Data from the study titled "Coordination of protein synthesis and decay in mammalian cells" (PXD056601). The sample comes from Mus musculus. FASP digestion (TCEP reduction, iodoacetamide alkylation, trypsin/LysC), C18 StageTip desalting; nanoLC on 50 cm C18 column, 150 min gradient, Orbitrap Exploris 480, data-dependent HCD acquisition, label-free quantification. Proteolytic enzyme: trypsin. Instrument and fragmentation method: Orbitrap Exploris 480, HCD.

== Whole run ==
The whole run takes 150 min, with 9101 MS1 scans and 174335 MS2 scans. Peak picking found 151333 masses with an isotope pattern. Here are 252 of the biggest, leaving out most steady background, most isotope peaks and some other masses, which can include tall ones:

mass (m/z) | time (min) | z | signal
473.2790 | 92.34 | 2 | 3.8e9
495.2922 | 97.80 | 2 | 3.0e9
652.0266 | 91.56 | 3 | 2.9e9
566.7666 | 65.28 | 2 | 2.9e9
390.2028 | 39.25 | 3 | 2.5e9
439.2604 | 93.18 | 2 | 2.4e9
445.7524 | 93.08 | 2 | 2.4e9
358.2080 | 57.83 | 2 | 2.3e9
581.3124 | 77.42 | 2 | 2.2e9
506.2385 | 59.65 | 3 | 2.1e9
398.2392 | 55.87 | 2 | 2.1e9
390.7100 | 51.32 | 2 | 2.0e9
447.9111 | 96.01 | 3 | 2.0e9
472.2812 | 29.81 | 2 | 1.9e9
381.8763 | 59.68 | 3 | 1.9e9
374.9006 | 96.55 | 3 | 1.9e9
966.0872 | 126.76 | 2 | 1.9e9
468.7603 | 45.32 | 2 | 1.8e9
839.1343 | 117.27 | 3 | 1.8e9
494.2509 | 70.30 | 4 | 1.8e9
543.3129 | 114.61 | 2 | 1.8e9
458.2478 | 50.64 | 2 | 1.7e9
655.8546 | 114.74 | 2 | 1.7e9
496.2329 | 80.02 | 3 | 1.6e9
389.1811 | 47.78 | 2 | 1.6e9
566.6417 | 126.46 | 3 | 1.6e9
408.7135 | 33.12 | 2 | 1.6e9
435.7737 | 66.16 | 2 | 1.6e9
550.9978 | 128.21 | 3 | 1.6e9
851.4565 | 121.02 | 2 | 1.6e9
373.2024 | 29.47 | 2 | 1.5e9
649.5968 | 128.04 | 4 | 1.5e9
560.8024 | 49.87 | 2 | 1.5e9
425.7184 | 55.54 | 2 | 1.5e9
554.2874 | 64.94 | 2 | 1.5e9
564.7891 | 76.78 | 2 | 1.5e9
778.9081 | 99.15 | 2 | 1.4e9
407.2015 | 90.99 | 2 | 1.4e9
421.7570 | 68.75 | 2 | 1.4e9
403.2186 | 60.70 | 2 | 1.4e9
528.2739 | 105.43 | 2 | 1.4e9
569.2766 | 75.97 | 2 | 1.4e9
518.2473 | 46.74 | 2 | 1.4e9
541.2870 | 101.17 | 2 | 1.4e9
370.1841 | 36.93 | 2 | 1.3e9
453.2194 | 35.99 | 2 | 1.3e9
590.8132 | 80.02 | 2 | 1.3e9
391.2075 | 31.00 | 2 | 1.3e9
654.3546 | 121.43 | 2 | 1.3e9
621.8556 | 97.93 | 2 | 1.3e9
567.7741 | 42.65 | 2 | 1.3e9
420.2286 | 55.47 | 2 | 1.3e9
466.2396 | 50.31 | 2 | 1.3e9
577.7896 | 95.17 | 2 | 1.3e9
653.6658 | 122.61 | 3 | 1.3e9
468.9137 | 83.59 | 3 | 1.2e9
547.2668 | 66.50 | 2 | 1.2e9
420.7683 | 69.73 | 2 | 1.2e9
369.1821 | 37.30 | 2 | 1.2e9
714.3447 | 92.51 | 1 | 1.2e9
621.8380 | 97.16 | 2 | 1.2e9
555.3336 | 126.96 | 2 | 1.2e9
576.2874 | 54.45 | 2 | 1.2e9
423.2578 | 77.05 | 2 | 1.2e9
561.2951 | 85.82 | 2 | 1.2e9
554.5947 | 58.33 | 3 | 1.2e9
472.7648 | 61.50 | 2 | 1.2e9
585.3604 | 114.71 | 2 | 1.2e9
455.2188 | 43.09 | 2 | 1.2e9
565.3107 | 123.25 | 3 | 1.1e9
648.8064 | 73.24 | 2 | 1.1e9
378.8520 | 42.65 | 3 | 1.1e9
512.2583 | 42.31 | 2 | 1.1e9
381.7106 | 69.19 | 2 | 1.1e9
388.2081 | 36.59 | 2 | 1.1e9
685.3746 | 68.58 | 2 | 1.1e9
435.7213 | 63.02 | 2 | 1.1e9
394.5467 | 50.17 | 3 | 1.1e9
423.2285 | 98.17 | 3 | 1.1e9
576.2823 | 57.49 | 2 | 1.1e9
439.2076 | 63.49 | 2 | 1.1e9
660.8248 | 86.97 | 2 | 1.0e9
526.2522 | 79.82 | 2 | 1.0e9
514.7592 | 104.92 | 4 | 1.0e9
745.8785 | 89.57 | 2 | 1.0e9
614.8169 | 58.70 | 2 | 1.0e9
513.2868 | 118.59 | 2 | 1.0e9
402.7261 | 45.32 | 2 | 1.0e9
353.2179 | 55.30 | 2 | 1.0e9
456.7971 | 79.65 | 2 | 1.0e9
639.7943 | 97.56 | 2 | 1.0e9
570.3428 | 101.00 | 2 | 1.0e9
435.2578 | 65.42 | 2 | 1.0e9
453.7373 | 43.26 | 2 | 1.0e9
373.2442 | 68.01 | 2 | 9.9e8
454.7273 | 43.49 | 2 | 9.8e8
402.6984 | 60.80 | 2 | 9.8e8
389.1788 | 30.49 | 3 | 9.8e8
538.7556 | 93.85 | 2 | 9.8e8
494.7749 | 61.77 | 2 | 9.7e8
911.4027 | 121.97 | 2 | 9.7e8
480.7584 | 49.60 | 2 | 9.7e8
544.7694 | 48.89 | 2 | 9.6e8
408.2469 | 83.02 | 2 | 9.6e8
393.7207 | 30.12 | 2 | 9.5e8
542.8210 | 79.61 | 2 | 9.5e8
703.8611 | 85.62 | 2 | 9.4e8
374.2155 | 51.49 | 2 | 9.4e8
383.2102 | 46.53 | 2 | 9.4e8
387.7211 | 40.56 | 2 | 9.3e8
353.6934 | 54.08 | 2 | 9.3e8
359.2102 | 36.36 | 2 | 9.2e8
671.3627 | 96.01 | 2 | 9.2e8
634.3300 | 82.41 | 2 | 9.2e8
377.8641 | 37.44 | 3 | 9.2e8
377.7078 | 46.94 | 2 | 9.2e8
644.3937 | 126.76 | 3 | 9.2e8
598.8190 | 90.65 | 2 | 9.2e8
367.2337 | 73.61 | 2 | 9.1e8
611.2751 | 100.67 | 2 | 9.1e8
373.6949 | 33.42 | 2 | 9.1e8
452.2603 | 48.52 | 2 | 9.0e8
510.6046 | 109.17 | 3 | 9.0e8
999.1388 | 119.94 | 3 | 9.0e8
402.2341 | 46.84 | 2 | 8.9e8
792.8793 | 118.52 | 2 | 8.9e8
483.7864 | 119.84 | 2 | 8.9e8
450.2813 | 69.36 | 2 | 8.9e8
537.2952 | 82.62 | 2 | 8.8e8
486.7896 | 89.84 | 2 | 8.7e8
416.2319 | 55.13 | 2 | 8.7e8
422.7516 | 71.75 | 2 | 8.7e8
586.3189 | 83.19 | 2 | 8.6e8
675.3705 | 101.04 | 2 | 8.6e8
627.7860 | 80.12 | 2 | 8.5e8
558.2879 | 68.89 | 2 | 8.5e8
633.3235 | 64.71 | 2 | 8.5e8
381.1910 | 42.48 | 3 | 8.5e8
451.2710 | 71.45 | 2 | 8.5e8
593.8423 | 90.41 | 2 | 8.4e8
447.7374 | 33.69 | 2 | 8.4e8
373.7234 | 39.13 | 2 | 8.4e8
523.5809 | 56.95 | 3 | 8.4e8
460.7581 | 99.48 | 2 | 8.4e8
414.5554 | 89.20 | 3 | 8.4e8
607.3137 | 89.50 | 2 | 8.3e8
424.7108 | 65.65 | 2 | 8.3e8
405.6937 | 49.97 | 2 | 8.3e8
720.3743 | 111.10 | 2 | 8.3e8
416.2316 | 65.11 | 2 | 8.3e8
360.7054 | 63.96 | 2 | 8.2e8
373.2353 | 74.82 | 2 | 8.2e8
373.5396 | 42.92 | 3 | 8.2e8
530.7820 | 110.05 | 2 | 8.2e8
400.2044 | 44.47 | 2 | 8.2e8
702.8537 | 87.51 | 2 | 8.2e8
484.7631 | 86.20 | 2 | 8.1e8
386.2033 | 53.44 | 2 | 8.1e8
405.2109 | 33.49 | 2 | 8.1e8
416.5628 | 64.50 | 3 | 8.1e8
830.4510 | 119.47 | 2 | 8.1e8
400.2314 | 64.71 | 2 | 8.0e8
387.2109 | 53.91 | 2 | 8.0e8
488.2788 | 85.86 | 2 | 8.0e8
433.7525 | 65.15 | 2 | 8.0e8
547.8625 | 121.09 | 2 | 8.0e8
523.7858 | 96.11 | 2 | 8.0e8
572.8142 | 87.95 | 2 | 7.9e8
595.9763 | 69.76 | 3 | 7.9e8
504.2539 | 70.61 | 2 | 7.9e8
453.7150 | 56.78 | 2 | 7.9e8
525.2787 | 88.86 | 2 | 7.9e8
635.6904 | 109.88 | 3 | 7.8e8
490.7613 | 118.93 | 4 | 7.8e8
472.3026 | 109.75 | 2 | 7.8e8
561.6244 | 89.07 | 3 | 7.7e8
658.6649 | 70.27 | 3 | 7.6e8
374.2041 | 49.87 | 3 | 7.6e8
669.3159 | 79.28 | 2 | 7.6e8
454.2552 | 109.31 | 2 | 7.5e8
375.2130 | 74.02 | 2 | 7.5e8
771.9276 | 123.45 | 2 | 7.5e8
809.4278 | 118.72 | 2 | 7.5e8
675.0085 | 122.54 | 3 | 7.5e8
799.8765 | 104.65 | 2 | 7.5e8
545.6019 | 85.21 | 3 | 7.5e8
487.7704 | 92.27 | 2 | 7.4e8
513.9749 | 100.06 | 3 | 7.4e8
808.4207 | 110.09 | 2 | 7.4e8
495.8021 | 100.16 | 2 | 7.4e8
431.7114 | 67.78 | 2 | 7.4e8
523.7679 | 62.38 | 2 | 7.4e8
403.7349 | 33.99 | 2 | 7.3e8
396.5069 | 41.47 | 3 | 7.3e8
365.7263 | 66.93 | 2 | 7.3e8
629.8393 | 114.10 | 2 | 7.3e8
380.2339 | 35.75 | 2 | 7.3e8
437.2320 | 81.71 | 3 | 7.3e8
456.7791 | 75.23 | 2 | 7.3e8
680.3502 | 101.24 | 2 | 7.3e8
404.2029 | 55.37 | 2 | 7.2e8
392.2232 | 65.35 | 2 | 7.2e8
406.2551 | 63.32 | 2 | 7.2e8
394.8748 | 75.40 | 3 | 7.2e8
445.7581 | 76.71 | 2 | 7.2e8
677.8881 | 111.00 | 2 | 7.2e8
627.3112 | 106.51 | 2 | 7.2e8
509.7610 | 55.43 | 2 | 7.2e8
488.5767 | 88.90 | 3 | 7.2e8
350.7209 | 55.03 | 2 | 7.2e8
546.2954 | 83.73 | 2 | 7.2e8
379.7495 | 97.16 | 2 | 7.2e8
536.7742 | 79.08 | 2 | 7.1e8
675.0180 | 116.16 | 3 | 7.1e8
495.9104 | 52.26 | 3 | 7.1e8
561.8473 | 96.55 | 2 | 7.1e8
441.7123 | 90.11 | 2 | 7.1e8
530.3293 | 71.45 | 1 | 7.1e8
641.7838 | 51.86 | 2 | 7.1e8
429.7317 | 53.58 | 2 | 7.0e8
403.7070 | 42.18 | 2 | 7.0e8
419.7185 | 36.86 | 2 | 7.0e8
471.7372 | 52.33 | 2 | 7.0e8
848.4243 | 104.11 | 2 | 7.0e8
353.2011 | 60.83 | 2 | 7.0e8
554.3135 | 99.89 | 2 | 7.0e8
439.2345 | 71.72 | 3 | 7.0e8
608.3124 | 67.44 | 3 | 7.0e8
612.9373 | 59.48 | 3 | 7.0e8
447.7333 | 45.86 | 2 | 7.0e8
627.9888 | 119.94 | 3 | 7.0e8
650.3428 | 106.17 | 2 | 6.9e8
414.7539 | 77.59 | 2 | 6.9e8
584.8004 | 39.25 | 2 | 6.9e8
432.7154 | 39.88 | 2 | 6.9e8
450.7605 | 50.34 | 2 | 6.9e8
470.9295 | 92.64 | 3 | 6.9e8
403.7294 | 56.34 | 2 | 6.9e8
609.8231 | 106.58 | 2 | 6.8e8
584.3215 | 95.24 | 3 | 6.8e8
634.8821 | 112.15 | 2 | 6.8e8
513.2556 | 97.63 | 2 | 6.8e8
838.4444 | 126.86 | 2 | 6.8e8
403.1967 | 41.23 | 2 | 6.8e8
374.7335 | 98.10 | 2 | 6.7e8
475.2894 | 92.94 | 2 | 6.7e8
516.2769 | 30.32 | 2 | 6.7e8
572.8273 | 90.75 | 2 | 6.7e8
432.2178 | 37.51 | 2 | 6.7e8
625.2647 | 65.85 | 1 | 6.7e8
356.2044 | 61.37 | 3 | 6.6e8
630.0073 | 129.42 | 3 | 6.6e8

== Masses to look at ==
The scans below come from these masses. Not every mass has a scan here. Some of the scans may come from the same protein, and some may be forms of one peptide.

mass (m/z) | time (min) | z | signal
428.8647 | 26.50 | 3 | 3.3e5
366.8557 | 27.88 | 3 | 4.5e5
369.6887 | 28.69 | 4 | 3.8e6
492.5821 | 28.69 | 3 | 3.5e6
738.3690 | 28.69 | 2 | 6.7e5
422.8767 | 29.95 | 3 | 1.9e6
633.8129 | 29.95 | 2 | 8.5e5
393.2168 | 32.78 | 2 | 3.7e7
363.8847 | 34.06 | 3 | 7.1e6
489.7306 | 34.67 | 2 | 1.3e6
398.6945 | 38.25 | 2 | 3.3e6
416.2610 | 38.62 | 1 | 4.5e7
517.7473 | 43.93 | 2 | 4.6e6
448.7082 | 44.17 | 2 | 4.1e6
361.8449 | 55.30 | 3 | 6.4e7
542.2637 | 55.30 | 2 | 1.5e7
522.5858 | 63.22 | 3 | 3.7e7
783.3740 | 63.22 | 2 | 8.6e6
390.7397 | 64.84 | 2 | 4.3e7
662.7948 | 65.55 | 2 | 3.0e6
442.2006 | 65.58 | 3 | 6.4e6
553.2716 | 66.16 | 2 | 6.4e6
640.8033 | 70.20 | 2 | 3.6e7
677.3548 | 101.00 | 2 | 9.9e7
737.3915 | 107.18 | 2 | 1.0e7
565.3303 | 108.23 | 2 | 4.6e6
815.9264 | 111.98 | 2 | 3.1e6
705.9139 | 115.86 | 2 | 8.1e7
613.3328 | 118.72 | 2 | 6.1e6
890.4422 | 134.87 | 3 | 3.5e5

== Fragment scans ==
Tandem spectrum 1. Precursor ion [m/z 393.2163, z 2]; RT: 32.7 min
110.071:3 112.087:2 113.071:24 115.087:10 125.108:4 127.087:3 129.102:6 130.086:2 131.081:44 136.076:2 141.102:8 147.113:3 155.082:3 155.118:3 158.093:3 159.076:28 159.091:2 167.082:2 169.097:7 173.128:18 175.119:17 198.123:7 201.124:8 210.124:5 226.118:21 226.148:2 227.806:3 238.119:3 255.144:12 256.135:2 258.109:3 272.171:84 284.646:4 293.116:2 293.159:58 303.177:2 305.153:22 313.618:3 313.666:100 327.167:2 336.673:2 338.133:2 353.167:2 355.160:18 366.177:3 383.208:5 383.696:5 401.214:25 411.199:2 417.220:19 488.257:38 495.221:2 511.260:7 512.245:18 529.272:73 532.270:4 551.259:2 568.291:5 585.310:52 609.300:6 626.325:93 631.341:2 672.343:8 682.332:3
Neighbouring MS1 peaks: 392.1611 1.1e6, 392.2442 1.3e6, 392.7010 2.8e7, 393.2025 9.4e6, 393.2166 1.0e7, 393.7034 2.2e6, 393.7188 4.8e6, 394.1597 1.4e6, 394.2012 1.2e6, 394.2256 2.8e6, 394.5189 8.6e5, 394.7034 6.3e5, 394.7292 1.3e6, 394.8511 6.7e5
Suggested sequence: LSPANQR, high
Peaks accounted for:
m/z 175.119: y1
m/z 303.177: y2
m/z 417.220: y3
m/z 488.257: y4
m/z 585.310: y5
m/z 293.159: y5^2+
m/z 672.343: y6
m/z 336.673: y6^2+
m/z 201.124: b2
m/z 158.093: y1-NH3
m/z 284.646: y5-NH3^2+
m/z 173.128: a2
m/z 411.199: int(PANQ)
m/z 112.087: Imm-R-NH3

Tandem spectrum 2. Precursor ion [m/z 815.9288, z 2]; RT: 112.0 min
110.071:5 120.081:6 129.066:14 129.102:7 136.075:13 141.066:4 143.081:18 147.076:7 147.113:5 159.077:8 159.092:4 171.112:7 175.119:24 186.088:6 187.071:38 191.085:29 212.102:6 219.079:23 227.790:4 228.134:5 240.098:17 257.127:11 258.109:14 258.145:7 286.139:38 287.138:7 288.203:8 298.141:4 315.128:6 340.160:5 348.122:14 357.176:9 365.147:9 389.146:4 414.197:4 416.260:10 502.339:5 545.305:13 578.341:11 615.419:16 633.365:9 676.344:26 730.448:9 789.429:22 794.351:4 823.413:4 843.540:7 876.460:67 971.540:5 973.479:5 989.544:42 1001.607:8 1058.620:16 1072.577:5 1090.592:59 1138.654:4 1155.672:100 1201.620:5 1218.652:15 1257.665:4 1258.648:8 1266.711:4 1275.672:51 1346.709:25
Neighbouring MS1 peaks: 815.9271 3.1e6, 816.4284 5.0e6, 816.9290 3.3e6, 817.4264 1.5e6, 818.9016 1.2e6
Suggested sequence: SMEQPGGTLDLTLIR, high
Peaks accounted for:
m/z 175.119: y1
m/z 288.203: y2
m/z 502.339: y4
m/z 615.419: y5
m/z 730.448: y6
m/z 1001.607: y9
m/z 1058.620: y10
m/z 1155.672: y11
m/z 578.341: y11^2+
m/z 219.079: b2
m/z 348.122: b3
m/z 1138.654: y11-NH3
m/z 1266.711: y12-NH3
m/z 633.365: y12-H2O^2+
m/z 191.085: a2
m/z 212.102: int(PGG)
m/z 340.160: int(QPGG)

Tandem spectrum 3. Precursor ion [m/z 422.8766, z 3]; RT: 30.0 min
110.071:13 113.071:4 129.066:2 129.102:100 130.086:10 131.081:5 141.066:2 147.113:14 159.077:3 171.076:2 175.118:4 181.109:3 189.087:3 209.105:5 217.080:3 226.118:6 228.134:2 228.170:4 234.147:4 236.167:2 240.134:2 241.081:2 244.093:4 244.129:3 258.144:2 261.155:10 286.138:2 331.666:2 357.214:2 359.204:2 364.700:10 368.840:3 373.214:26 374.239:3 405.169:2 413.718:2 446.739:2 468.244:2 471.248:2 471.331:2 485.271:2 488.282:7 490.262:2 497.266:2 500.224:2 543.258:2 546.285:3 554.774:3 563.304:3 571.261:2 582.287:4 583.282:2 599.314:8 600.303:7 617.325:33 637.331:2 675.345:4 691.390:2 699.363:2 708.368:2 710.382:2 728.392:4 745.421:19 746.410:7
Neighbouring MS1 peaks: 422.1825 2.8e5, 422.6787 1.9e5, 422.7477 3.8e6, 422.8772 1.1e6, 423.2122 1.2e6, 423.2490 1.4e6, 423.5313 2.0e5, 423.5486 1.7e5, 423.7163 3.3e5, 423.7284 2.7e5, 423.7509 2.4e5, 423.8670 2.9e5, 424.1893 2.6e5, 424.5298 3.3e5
Suggested sequence: GTDTSNKSEISK, fairly high
Peaks accounted for:
m/z 147.113: y1
m/z 234.147: y2
m/z 563.304: y5
m/z 691.390: y6
m/z 446.739: y8^2+
m/z 497.266: y9^2+
m/z 554.774: y10^2+
m/z 159.077: b2
m/z 129.102: y1-H2O
m/z 130.086: y1-NH3
m/z 546.285: y5-NH3
m/z 141.066: b2-H2O
m/z 131.081: a2
Probable co-eluting peptide: VKENLNK (2+, m/z 422.75): b2 228.170, y2 261.155, b3 357.214, y3 374.239, y4 488.282, y5 617.325, y6 745.421

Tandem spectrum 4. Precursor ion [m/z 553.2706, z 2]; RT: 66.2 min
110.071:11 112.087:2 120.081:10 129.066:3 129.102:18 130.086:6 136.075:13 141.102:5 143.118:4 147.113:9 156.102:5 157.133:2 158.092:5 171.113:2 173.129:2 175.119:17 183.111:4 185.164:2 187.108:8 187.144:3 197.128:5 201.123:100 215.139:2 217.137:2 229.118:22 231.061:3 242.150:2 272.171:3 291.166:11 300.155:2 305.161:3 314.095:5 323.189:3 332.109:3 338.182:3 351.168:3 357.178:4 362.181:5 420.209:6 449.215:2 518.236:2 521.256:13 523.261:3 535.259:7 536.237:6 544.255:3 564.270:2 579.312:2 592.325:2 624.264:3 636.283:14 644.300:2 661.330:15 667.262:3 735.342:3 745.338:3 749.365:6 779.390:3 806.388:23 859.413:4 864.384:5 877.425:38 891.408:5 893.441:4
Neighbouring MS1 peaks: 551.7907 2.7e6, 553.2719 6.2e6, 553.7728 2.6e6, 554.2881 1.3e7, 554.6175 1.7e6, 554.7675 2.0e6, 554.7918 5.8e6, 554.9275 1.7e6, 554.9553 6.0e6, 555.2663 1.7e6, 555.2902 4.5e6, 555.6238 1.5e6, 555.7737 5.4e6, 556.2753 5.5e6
Suggested sequence: DIAGLDTEGSK, high
Peaks accounted for:
m/z 147.113: y1
m/z 291.166: y3
m/z 420.209: y4
m/z 521.256: y5
m/z 636.283: y6
m/z 749.365: y7
m/z 806.388: y8
m/z 877.425: y9
m/z 229.118: b2
m/z 300.155: b3
m/z 357.178: b4
m/z 129.102: y1-H2O
m/z 130.086: y1-NH3
m/z 859.413: y9-H2O
m/z 201.123: a2
m/z 129.066: int(AG)
m/z 143.118: int(GL-CO)
m/z 171.113: int(GL)
m/z 242.150: int(IAG)

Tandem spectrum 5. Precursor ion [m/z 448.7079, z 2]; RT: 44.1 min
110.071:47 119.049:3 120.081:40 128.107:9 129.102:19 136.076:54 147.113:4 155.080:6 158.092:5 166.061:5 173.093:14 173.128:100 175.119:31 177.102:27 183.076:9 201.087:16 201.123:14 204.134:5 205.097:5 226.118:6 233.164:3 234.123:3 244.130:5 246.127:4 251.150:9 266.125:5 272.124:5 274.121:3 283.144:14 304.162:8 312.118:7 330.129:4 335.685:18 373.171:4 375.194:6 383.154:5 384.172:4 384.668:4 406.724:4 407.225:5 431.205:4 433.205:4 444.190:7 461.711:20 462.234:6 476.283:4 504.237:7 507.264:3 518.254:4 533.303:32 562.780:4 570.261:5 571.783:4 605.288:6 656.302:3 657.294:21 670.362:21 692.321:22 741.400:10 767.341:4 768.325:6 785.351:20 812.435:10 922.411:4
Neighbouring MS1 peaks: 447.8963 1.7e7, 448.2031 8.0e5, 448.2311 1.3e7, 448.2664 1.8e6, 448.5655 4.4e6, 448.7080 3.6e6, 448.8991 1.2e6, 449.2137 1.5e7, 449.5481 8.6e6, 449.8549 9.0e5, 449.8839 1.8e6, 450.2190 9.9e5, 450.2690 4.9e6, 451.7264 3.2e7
Suggested sequence: GFSTEAER, high
Peaks accounted for:
m/z 175.119: y1
m/z 304.162: y2
m/z 375.194: y3
m/z 504.237: y4
m/z 605.288: y5
m/z 692.321: y6
m/z 205.097: b2
m/z 158.092: y1-NH3
m/z 274.121: b3-H2O
m/z 177.102: a2
m/z 312.118: int(EAE-H2O)
m/z 330.129: int(EAE)
m/z 120.081: Imm-F
Probable co-eluting peptide: YFLHQSHEER (3+, m/z 449.21): y3 433.205, y4 570.261, y5 657.294, y6 785.351, y7 922.411

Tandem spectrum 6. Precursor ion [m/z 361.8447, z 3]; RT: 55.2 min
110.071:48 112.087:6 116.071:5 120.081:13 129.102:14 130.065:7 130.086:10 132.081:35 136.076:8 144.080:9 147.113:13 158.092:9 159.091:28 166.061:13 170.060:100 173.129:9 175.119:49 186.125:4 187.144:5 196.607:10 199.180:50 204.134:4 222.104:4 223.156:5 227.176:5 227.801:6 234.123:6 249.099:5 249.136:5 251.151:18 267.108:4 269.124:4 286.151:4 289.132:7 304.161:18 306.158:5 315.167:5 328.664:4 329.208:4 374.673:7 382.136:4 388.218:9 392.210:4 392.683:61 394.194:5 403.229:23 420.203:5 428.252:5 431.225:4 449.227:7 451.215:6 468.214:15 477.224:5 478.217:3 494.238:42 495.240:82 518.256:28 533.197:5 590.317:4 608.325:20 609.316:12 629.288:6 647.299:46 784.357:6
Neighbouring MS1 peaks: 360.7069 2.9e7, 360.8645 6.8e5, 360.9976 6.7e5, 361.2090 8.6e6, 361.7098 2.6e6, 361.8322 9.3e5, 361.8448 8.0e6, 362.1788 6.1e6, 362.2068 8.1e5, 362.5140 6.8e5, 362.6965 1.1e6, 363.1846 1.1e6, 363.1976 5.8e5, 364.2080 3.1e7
Suggested sequence: WIHEDVER, high
Peaks accounted for:
m/z 175.119: y1
m/z 304.161: y2
m/z 403.229: y3
m/z 518.256: y4
m/z 647.299: y5
m/z 784.357: y6
m/z 392.683: y6^2+
m/z 449.227: y7^2+
m/z 158.092: y1-NH3
m/z 286.151: y2-H2O
m/z 629.288: y5-H2O
m/z 382.136: int(HED)
m/z 110.071: Imm-H
m/z 112.087: Imm-R-NH3
m/z 159.091: Imm-W

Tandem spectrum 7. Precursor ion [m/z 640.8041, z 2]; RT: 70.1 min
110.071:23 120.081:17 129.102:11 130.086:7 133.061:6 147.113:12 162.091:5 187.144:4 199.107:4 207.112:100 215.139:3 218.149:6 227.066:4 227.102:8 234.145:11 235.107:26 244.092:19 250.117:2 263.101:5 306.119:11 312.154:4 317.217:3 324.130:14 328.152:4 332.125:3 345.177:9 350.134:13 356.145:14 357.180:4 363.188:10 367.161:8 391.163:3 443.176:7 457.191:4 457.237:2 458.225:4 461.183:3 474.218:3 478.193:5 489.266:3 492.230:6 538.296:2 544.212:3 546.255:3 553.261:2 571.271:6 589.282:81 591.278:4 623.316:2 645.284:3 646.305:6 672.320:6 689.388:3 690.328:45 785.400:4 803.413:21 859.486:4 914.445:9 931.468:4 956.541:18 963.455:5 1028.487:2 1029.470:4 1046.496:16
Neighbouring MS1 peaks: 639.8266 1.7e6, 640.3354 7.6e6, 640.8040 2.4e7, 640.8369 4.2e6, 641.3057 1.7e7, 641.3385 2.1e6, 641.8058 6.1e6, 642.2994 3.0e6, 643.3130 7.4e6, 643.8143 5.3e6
Suggested sequence: SFDQLTPEESK, high
Peaks accounted for:
m/z 147.113: y1
m/z 234.145: y2
m/z 363.188: y3
m/z 492.230: y4
m/z 589.282: y5
m/z 690.328: y6
m/z 803.413: y7
m/z 931.468: y8
m/z 1046.496: y9
m/z 235.107: b2
m/z 350.134: b3
m/z 478.193: b4
m/z 591.278: b5
m/z 129.102: y1-H2O
m/z 130.086: y1-NH3
m/z 345.177: y3-H2O
m/z 474.218: y4-H2O
m/z 571.271: y5-H2O
m/z 672.320: y6-H2O
m/z 785.400: y7-H2O
m/z 914.445: y8-NH3
m/z 457.237: y8-H2O^2+
m/z 1028.487: y9-H2O
m/z 332.125: b3-H2O
m/z 207.112: a2
m/z 187.144: int(LT-CO)
m/z 199.107: int(TP)
m/z 215.139: int(LT)
m/z 227.102: int(PE)
m/z 244.092: int(DQ)
m/z 263.101: int(FD)
m/z 328.152: int(TPE)
m/z 356.145: int(PEE)
m/z 391.163: int(FDQ)
m/z 443.176: int(PEES)
m/z 457.191: int(TPEE)
m/z 458.225: int(DQLT)
m/z 120.081: Imm-F
Probable co-eluting peptide: GEHPGLSIGDVAK (2+, m/z 640.33): y2 218.149, y3 317.217, b3 324.130, y5 489.266, y9 859.486, y10 956.541, b10 963.455

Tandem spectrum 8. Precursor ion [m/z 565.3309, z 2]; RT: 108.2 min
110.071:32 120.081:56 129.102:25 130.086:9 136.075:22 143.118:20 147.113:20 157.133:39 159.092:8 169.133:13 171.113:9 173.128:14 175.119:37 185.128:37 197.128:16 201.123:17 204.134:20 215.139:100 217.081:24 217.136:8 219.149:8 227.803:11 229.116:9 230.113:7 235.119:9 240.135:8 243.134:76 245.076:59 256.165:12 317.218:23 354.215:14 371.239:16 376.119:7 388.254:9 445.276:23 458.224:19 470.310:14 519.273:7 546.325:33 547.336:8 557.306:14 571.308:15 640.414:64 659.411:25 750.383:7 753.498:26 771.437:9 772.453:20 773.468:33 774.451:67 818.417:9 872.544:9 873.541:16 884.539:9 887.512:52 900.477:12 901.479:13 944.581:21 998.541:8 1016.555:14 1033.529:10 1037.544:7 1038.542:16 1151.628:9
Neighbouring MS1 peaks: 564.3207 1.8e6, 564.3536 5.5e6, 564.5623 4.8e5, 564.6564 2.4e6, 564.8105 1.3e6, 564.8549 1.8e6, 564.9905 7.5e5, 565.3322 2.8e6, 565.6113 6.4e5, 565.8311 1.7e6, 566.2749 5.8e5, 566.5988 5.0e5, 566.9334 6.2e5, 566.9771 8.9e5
Suggested sequence: LEIDLTGALGK, fairly high
Peaks accounted for:
m/z 147.113: y1
m/z 204.134: y2
m/z 317.218: y3
m/z 388.254: y4
m/z 445.276: y5
m/z 546.325: y6
m/z 659.411: y7
m/z 887.512: y9
m/z 1016.555: y10
m/z 243.134: b2
m/z 129.102: y1-H2O
m/z 130.086: y1-NH3
m/z 998.541: y10-H2O
m/z 215.139: a2
m/z 230.113: int(TGA)

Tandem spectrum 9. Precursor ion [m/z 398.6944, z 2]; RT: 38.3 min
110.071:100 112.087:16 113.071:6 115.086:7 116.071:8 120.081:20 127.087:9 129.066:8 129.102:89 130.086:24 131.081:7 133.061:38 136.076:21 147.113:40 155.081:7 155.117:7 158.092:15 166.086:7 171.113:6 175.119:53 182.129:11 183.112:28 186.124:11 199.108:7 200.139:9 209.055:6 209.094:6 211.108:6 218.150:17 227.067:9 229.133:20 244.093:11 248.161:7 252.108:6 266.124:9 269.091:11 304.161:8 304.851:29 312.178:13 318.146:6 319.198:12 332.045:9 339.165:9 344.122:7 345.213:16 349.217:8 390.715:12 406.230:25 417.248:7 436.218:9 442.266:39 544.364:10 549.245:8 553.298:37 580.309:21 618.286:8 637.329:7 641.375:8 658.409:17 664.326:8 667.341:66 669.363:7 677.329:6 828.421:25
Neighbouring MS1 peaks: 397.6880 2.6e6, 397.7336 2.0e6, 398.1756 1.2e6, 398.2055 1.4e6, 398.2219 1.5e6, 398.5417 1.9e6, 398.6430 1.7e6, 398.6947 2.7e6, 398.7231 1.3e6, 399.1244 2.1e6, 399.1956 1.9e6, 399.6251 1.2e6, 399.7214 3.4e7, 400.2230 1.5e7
Suggested sequence: DQFSTAK, high
Peaks accounted for:
m/z 147.113: y1
m/z 218.150: y2
m/z 319.198: y3
m/z 406.230: y4
m/z 553.298: y5
m/z 244.093: b2
m/z 129.102: y1-H2O
m/z 130.086: y1-NH3
m/z 200.139: y2-H2O
m/z 664.326: y6-NH3
m/z 227.067: b2-NH3
m/z 120.081: Imm-F

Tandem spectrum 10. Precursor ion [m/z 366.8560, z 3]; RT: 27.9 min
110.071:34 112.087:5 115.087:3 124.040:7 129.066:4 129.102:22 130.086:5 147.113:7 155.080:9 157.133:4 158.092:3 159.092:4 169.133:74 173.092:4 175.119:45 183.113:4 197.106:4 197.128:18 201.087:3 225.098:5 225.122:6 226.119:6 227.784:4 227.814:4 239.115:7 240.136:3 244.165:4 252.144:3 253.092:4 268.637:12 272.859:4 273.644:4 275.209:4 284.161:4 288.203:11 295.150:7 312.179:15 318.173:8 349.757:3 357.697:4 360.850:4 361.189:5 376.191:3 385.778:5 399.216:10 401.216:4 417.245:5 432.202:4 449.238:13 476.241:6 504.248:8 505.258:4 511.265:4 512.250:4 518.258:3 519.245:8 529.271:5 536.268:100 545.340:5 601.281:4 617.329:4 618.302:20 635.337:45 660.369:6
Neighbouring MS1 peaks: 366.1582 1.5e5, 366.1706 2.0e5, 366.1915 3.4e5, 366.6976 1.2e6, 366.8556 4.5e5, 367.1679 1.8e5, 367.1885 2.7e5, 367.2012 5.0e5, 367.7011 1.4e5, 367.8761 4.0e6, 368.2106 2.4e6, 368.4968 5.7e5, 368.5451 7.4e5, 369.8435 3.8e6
Suggested sequence: EATHDKEIR, high
Peaks accounted for:
m/z 175.119: y1
m/z 288.203: y2
m/z 417.245: y3
m/z 545.340: y4
m/z 660.369: y5
m/z 399.216: y6^2+
m/z 201.087: b2
m/z 158.092: y1-NH3
m/z 173.092: a2
m/z 360.850: p-H2O^3+
m/z 110.071: Imm-H
m/z 112.087: Imm-R-NH3

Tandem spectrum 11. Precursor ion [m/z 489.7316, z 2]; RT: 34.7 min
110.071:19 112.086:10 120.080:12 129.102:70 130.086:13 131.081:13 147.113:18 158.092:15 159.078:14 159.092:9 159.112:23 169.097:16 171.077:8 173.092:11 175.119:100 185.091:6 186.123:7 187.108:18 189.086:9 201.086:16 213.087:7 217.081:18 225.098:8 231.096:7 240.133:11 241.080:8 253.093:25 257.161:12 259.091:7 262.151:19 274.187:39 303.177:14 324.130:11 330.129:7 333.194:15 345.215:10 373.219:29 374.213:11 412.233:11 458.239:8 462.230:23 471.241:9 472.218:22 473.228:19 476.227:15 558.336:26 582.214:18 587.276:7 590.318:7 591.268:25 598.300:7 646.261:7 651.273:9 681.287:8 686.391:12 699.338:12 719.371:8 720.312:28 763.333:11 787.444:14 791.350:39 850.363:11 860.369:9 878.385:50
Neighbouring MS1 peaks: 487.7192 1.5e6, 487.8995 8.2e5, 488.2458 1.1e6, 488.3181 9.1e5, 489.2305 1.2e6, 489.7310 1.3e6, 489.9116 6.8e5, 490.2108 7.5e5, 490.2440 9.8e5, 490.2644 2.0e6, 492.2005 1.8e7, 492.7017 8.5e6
Suggested sequence: VSAEETADR selected as M+1, fairly high
Peaks accounted for:
m/z 175.119: y1
m/z 462.230: y4
m/z 591.268: y5
m/z 720.312: y6
m/z 791.350: y7
m/z 878.385: y8
m/z 187.108: b2
m/z 158.092: y1-NH3
m/z 860.369: y8-H2O
m/z 169.097: b2-H2O
m/z 240.133: b3-H2O
m/z 159.112: a2
m/z 330.129: int(AEE)
m/z 112.086: Imm-R-NH3
Probable co-eluting peptide: DHAEEVTQGKPTR (3+, m/z 489.91): b2 253.093, b3 324.130, y3 373.219, y5 558.336, b5 582.214, b6 681.287, y6 686.391, y7 787.444

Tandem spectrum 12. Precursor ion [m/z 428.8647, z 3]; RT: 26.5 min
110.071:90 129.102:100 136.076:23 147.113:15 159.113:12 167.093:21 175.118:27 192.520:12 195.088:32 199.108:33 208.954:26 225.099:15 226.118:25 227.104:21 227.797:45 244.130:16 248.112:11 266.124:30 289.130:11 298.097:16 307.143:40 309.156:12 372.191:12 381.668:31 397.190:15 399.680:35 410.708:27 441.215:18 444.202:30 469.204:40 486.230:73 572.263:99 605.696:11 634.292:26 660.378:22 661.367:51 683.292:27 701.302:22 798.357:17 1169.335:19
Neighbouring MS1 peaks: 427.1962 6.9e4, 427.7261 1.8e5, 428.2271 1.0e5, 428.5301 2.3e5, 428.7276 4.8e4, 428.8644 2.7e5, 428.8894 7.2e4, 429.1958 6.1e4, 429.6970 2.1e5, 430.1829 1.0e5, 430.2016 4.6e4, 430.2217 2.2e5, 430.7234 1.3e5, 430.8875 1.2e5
Suggested sequence: DKGANPEGAHC(+57.02)K selected as M+1, high
Peaks accounted for:
m/z 147.113: y1
m/z 307.143: y2
m/z 444.202: y3
m/z 572.263: y5
m/z 701.302: y6
m/z 798.357: y7
m/z 399.680: y7^2+
m/z 244.130: b2
m/z 372.191: b4
m/z 486.230: b5
m/z 129.102: y1-H2O
m/z 289.130: y2-H2O
m/z 683.292: y6-H2O
m/z 226.118: b2-H2O
m/z 227.104: b2-NH3
m/z 469.204: b5-NH3
m/z 266.124: int(GAH)
m/z 298.097: int(HC(+57.02))
m/z 110.071: Imm-H

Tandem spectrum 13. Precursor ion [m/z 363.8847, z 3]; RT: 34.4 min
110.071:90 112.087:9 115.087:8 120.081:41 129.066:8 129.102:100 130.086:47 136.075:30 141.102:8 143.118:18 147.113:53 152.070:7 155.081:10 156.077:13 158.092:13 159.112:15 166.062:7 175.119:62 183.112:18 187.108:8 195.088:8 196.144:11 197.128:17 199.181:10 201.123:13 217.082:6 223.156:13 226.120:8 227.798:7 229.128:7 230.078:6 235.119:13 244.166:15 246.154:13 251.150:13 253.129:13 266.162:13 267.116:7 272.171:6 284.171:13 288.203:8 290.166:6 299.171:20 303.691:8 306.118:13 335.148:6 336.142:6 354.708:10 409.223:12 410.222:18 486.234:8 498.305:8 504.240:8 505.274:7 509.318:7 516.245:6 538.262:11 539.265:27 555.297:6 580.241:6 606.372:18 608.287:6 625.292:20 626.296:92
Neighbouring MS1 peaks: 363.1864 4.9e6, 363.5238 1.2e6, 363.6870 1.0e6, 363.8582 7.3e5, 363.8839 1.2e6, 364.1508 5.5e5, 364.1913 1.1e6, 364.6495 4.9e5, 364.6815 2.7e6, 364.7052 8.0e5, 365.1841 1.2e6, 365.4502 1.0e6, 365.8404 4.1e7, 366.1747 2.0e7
Suggested sequence: unassigned

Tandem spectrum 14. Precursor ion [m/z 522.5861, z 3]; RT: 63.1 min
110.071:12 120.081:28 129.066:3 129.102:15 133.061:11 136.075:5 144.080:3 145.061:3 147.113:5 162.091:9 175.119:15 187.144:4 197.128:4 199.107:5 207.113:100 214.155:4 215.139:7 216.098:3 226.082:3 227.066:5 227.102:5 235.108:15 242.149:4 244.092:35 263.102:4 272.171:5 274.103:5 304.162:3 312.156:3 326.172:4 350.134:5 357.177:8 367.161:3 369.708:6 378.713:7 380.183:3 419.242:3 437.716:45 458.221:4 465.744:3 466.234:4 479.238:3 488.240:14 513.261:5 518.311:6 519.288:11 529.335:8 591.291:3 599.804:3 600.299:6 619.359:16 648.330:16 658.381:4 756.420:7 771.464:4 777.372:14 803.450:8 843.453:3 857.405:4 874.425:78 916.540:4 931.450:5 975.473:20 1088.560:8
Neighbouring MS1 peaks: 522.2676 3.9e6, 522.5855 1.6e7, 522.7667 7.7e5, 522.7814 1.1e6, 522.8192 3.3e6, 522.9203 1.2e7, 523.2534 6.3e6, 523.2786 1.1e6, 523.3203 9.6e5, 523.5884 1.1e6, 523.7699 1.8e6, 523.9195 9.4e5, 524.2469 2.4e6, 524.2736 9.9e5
Compared with scan 7, this peptide measures about 285.14 Da heavier. Shared peaks include that scan's b2 and b3. Moved by the same mass: scan 7's y2 to 519.288 (y4 here), y3 to 648.330 (y5 here), y4 to 777.372 (y6 here), y5 to 874.425 (y7 here), y6 to 975.473 (y8 here).
Suggested sequence: SFDQLTPEESKER, high
Peaks accounted for:
m/z 175.119: y1
m/z 304.162: y2
m/z 519.288: y4
m/z 648.330: y5
m/z 777.372: y6
m/z 874.425: y7
m/z 437.716: y7^2+
m/z 975.473: y8
m/z 488.240: y8^2+
m/z 1088.560: y9
m/z 235.108: b2
m/z 350.134: b3
m/z 380.183: y6-H2O^2+
m/z 857.405: y7-NH3
m/z 479.238: y8-H2O^2+
m/z 599.804: y10-H2O^2+
m/z 600.299: y10-NH3^2+
m/z 207.113: a2
m/z 187.144: int(LT-CO)
m/z 197.128: int(LT-H2O)
m/z 199.107: int(TP)
m/z 214.155: int(QL-CO)
m/z 215.139: int(LT)
m/z 216.098: int(DQ-CO)
m/z 227.102: int(PE)
m/z 242.149: int(QL)
m/z 244.092: int(DQ)
m/z 263.102: int(FD)
m/z 357.177: int(DQL)
m/z 458.221: int(DQLT)
m/z 120.081: Imm-F
Probable co-eluting peptide: SGEIEPVSVK (2+, m/z 522.78): b2 145.061, y1 147.113, b3 274.103, y5 529.335, y6 658.381, y7 771.464

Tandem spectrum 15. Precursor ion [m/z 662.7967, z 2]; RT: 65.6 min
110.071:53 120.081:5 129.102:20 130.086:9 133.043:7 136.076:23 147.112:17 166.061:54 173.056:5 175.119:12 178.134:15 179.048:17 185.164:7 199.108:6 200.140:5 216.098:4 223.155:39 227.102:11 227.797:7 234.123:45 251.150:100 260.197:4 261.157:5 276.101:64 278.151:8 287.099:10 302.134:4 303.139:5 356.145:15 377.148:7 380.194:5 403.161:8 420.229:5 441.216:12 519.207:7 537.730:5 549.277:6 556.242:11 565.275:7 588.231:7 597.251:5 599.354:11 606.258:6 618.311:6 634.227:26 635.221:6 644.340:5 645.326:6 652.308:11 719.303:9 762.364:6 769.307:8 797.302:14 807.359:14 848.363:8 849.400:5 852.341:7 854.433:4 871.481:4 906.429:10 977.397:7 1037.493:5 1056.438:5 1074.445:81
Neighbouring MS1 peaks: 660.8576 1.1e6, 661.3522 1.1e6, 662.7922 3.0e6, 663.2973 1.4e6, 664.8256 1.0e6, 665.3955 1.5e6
Suggested sequence: LHPEEYDYMK, high
Peaks accounted for:
m/z 147.112: y1
m/z 278.151: y2
m/z 441.216: y3
m/z 556.242: y4
m/z 719.303: y5
m/z 848.363: y6
m/z 977.397: y7
m/z 1074.445: y8
m/z 537.730: y8^2+
m/z 606.258: y9^2+
m/z 251.150: b2
m/z 129.102: y1-H2O
m/z 130.086: y1-NH3
m/z 1056.438: y8-H2O
m/z 597.251: y9-H2O^2+
m/z 223.155: a2
m/z 199.108: int(PE-CO)
m/z 227.102: int(PE)
m/z 356.145: int(PEE)
m/z 519.207: int(PEEY)
m/z 797.302: int(PEEYDY)
m/z 110.071: Imm-H
m/z 136.076: Imm-Y

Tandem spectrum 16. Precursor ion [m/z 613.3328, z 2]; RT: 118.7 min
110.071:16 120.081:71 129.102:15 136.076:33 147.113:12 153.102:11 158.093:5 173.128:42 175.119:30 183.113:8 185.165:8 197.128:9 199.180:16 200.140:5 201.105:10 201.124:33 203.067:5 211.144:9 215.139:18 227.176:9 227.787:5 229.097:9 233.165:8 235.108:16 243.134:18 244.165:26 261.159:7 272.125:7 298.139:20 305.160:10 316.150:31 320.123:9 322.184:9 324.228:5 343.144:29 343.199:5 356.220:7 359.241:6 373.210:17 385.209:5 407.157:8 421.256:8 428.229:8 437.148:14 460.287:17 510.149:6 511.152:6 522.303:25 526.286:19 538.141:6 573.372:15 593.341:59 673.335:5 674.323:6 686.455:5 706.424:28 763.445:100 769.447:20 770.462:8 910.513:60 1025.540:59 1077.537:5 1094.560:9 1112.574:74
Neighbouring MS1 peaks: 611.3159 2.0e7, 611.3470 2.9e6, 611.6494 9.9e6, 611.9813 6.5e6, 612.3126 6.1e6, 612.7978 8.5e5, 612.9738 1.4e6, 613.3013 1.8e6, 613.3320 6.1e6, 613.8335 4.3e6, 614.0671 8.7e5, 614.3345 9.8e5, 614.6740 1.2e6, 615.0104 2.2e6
Suggested sequence: ISDFGLATVFR, high
Peaks accounted for:
m/z 175.119: y1
m/z 322.184: y2
m/z 421.256: y3
m/z 522.303: y4
m/z 593.341: y5
m/z 706.424: y6
m/z 763.445: y7
m/z 910.513: y8
m/z 1025.540: y9
m/z 1112.574: y10
m/z 201.124: b2
m/z 316.150: b3
m/z 158.093: y1-NH3
m/z 305.160: y2-NH3
m/z 1094.560: y10-H2O
m/z 183.113: b2-H2O
m/z 298.139: b3-H2O
m/z 173.128: a2
m/z 203.067: int(SD)
m/z 320.123: int(DFG)
m/z 343.199: int(GLAT)
m/z 407.157: int(SDFG)
m/z 120.081: Imm-F

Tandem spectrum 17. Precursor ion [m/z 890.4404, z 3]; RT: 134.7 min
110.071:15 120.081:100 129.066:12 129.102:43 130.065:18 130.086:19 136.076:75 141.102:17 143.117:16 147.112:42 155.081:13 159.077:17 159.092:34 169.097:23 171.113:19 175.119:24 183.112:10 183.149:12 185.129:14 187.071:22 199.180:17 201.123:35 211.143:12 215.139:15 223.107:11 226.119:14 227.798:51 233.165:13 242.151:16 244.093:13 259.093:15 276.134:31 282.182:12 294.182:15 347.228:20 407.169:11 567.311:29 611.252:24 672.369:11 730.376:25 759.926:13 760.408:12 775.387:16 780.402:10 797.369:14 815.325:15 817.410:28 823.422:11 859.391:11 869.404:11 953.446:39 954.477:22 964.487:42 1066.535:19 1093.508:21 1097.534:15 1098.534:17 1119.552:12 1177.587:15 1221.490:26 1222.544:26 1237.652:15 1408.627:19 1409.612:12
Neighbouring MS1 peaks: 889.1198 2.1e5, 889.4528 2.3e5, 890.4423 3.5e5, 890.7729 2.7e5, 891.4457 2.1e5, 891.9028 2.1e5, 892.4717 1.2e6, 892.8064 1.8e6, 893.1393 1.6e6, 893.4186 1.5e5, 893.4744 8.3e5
Suggested sequence: IGWSLTTSGMLLGEEEFSYGYSLK selected as M+1, fairly high
Peaks accounted for:
m/z 147.112: y1
m/z 347.228: y3
m/z 567.311: y5
m/z 730.376: y6
m/z 817.410: y7
m/z 964.487: y8
m/z 1093.508: y9
m/z 1222.544: y10
m/z 1408.627: y12
m/z 171.113: b2
m/z 129.102: y1-H2O
m/z 130.086: y1-NH3
m/z 143.117: a2
m/z 120.081: Imm-F
m/z 136.076: Imm-Y
m/z 159.092: Imm-W

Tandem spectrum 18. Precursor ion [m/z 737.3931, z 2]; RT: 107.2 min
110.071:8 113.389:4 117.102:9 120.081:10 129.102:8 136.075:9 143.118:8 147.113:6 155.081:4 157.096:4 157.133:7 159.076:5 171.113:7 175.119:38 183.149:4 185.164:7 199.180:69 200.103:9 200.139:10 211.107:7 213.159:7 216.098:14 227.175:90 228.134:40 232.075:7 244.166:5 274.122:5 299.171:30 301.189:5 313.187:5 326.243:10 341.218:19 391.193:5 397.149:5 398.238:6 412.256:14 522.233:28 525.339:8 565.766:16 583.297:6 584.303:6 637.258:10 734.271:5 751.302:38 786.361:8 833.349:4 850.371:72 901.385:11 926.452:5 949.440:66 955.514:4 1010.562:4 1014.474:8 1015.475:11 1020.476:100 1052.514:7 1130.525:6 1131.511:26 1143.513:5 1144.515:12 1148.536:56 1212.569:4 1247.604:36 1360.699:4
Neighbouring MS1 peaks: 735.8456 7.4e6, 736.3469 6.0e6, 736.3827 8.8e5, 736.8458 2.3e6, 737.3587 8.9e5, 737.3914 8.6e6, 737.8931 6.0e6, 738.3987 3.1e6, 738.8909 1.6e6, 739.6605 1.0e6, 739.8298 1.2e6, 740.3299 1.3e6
Suggested sequence: ILVQAVVNDMTDR, high
Peaks accounted for:
m/z 175.119: y1
m/z 391.193: y3
m/z 522.233: y4
m/z 637.258: y5
m/z 751.302: y6
m/z 850.371: y7
m/z 949.440: y8
m/z 1020.476: y9
m/z 1148.536: y10
m/z 1247.604: y11
m/z 1360.699: y12
m/z 227.175: b2
m/z 326.243: b3
m/z 525.339: b5
m/z 734.271: y6-NH3
m/z 833.349: y7-NH3
m/z 1130.525: y10-H2O
m/z 1131.511: y10-NH3
m/z 565.766: y10-H2O^2+
m/z 199.180: a2
m/z 143.118: int(AV-CO)
m/z 171.113: int(AV)
m/z 185.164: int(LV-CO)
m/z 200.103: int(QA)
m/z 200.139: int(VQ-CO)
m/z 213.159: int(LV)
m/z 228.134: int(VQ)
m/z 299.171: int(VQA)
m/z 313.187: int(VVN)
m/z 341.218: int(LVQ)
m/z 398.238: int(VQAV)
m/z 412.256: int(LVQA)

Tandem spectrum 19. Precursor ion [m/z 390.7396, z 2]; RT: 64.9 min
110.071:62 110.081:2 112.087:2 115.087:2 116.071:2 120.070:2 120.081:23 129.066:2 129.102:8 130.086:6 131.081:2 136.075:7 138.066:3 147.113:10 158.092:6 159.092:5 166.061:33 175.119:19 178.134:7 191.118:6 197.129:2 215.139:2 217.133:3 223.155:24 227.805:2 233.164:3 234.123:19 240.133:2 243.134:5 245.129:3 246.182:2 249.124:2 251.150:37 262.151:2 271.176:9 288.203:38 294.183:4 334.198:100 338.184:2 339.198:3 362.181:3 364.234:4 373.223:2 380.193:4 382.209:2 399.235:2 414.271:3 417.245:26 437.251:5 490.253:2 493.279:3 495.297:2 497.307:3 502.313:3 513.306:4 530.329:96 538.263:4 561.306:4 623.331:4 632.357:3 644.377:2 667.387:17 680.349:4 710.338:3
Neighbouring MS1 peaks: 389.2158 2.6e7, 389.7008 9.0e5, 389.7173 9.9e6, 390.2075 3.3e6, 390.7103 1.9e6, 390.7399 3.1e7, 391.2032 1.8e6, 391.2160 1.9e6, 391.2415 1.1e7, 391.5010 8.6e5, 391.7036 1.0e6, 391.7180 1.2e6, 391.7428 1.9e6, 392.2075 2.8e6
Suggested sequence: no confident match

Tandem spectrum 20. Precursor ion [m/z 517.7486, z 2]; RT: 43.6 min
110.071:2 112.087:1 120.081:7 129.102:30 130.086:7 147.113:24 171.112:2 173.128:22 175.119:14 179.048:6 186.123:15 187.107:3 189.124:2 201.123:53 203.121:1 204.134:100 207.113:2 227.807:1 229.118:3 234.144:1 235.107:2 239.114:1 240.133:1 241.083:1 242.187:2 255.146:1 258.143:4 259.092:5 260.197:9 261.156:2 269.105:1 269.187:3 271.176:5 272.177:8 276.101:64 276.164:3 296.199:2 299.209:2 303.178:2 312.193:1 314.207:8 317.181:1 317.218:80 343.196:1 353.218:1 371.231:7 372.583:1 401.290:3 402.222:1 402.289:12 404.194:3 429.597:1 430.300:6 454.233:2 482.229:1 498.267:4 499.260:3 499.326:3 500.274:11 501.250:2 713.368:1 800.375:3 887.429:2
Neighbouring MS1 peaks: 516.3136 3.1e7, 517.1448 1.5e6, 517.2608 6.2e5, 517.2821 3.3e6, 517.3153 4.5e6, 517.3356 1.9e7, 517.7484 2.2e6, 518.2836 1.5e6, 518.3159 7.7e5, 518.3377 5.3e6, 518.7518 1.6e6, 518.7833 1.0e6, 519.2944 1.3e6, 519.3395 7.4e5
Suggested sequence: FSSSQPEPR, fairly high
Peaks accounted for:
m/z 175.119: y1
m/z 272.177: y2
m/z 498.267: y4
m/z 713.368: y6
m/z 800.375: y7
m/z 887.429: y8
m/z 235.107: b2
m/z 255.146: y2-NH3
m/z 207.113: a2
m/z 112.087: Imm-R-NH3
m/z 120.081: Imm-F

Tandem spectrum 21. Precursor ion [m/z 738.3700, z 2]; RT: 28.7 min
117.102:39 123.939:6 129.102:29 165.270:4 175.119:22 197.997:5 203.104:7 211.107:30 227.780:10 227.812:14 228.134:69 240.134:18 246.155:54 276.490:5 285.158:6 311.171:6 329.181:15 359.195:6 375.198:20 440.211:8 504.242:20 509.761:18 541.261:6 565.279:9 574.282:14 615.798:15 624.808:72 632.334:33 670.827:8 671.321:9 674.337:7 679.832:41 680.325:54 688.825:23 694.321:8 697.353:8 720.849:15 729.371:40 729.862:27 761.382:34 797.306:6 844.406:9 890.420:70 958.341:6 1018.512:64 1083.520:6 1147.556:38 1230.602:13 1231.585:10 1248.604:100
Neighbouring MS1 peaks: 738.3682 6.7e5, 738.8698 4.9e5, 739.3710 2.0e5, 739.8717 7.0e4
Suggested sequence: VQTEKEEKEEAR, high
Peaks accounted for:
m/z 175.119: y1
m/z 246.155: y2
m/z 375.198: y3
m/z 504.242: y4
m/z 632.334: y5
m/z 761.382: y6
m/z 890.420: y7
m/z 1018.512: y8
m/z 509.761: y8^2+
m/z 1147.556: y9
m/z 574.282: y9^2+
m/z 1248.604: y10
m/z 624.808: y10^2+
m/z 688.825: y11^2+
m/z 228.134: b2
m/z 329.181: b3
m/z 844.406: b7
m/z 615.798: b10^2+
m/z 565.279: y9-H2O^2+
m/z 1231.585: y10-NH3
m/z 679.832: y11-H2O^2+
m/z 680.325: y11-NH3^2+
m/z 211.107: b2-NH3
m/z 311.171: b3-H2O
m/z 440.211: b4-H2O
m/z 697.353: b6-H2O
m/z 1083.520: b9-H2O
m/z 729.371: p-H2O^2+
m/z 729.862: p-NH3^2+

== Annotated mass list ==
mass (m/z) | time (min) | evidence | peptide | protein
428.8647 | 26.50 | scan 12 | DKGANPEGAHC(+57.02)K selected as M+1 | Pcdhgc3
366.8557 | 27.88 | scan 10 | EATHDKEIR | Osbpl1a
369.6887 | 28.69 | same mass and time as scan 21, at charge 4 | VQTEKEEKEEAR | Prpf40a
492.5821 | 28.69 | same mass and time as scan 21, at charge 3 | VQTEKEEKEEAR | Prpf40a
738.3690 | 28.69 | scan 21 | VQTEKEEKEEAR | Prpf40a
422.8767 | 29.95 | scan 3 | GTDTSNKSEISK | Spag9
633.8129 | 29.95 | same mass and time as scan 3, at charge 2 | GTDTSNKSEISK | Spag9
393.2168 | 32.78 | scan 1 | LSPANQR | Trim28
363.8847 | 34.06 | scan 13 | not assigned | -
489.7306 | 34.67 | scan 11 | VSAEETADR selected as M+1 | -
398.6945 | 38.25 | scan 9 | DQFSTAK | Ttc27
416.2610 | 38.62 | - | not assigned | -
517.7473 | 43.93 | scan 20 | FSSSQPEPR | Chek1
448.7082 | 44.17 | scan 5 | GFSTEAER | Ttc27
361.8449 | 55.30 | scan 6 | WIHEDVER | Calu
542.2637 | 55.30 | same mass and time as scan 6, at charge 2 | WIHEDVER | Calu
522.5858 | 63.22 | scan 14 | SFDQLTPEESKER | Calu
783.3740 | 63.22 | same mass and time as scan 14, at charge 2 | SFDQLTPEESKER | Calu
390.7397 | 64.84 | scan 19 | not assigned | -
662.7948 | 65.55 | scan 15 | LHPEEYDYMK | Calu
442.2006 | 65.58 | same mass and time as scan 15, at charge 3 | LHPEEYDYMK | Calu
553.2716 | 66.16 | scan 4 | DIAGLDTEGSK | Spag9
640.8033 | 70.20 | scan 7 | SFDQLTPEESK | Calu
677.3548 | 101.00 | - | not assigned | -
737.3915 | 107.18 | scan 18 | ILVQAVVNDMTDR | Ttc27
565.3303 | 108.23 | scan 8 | LEIDLTGALGK | Ttc27
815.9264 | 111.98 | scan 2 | SMEQPGGTLDLTLIR | Trim28
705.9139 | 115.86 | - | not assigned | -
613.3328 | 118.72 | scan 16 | ISDFGLATVFR | Chek1
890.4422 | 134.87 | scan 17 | IGWSLTTSGMLLGEEEFSYGYSLK selected as M+1 | Hnrnpu

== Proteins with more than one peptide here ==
- Scans 1 and 2: 2 peptides of Transcription intermediary factor 1-beta (Trim28, Q62318). These scans cover residues 696-702 and 730-744 of its 834 residues.
- Scans 3 and 4: 2 peptides of C-Jun-amino-terminal kinase-interacting protein 4 (Spag9, Q58A65). These scans cover residues 304-315 and 715-725 of its 1321 residues.
- Scans 5, 8, 9 and 18: 4 peptides of Tetratricopeptide repeat protein 27 (Ttc27, Q8CD92). These scans cover residues 15-22, 256-262, 267-277 and 674-686 of its 847 residues.
- Scans 6, 7, 14 and 15: 4 peptides of Calumenin (Calu, O35887). These scans cover residues 60-72, 104-111 and 180-189 of its 315 residues.
- Scans 16 and 20: 2 peptides of Serine/threonine-protein kinase Chk1 (Chek1, O35280). These scans cover residues 146-156 and 314-322 of its 476 residues.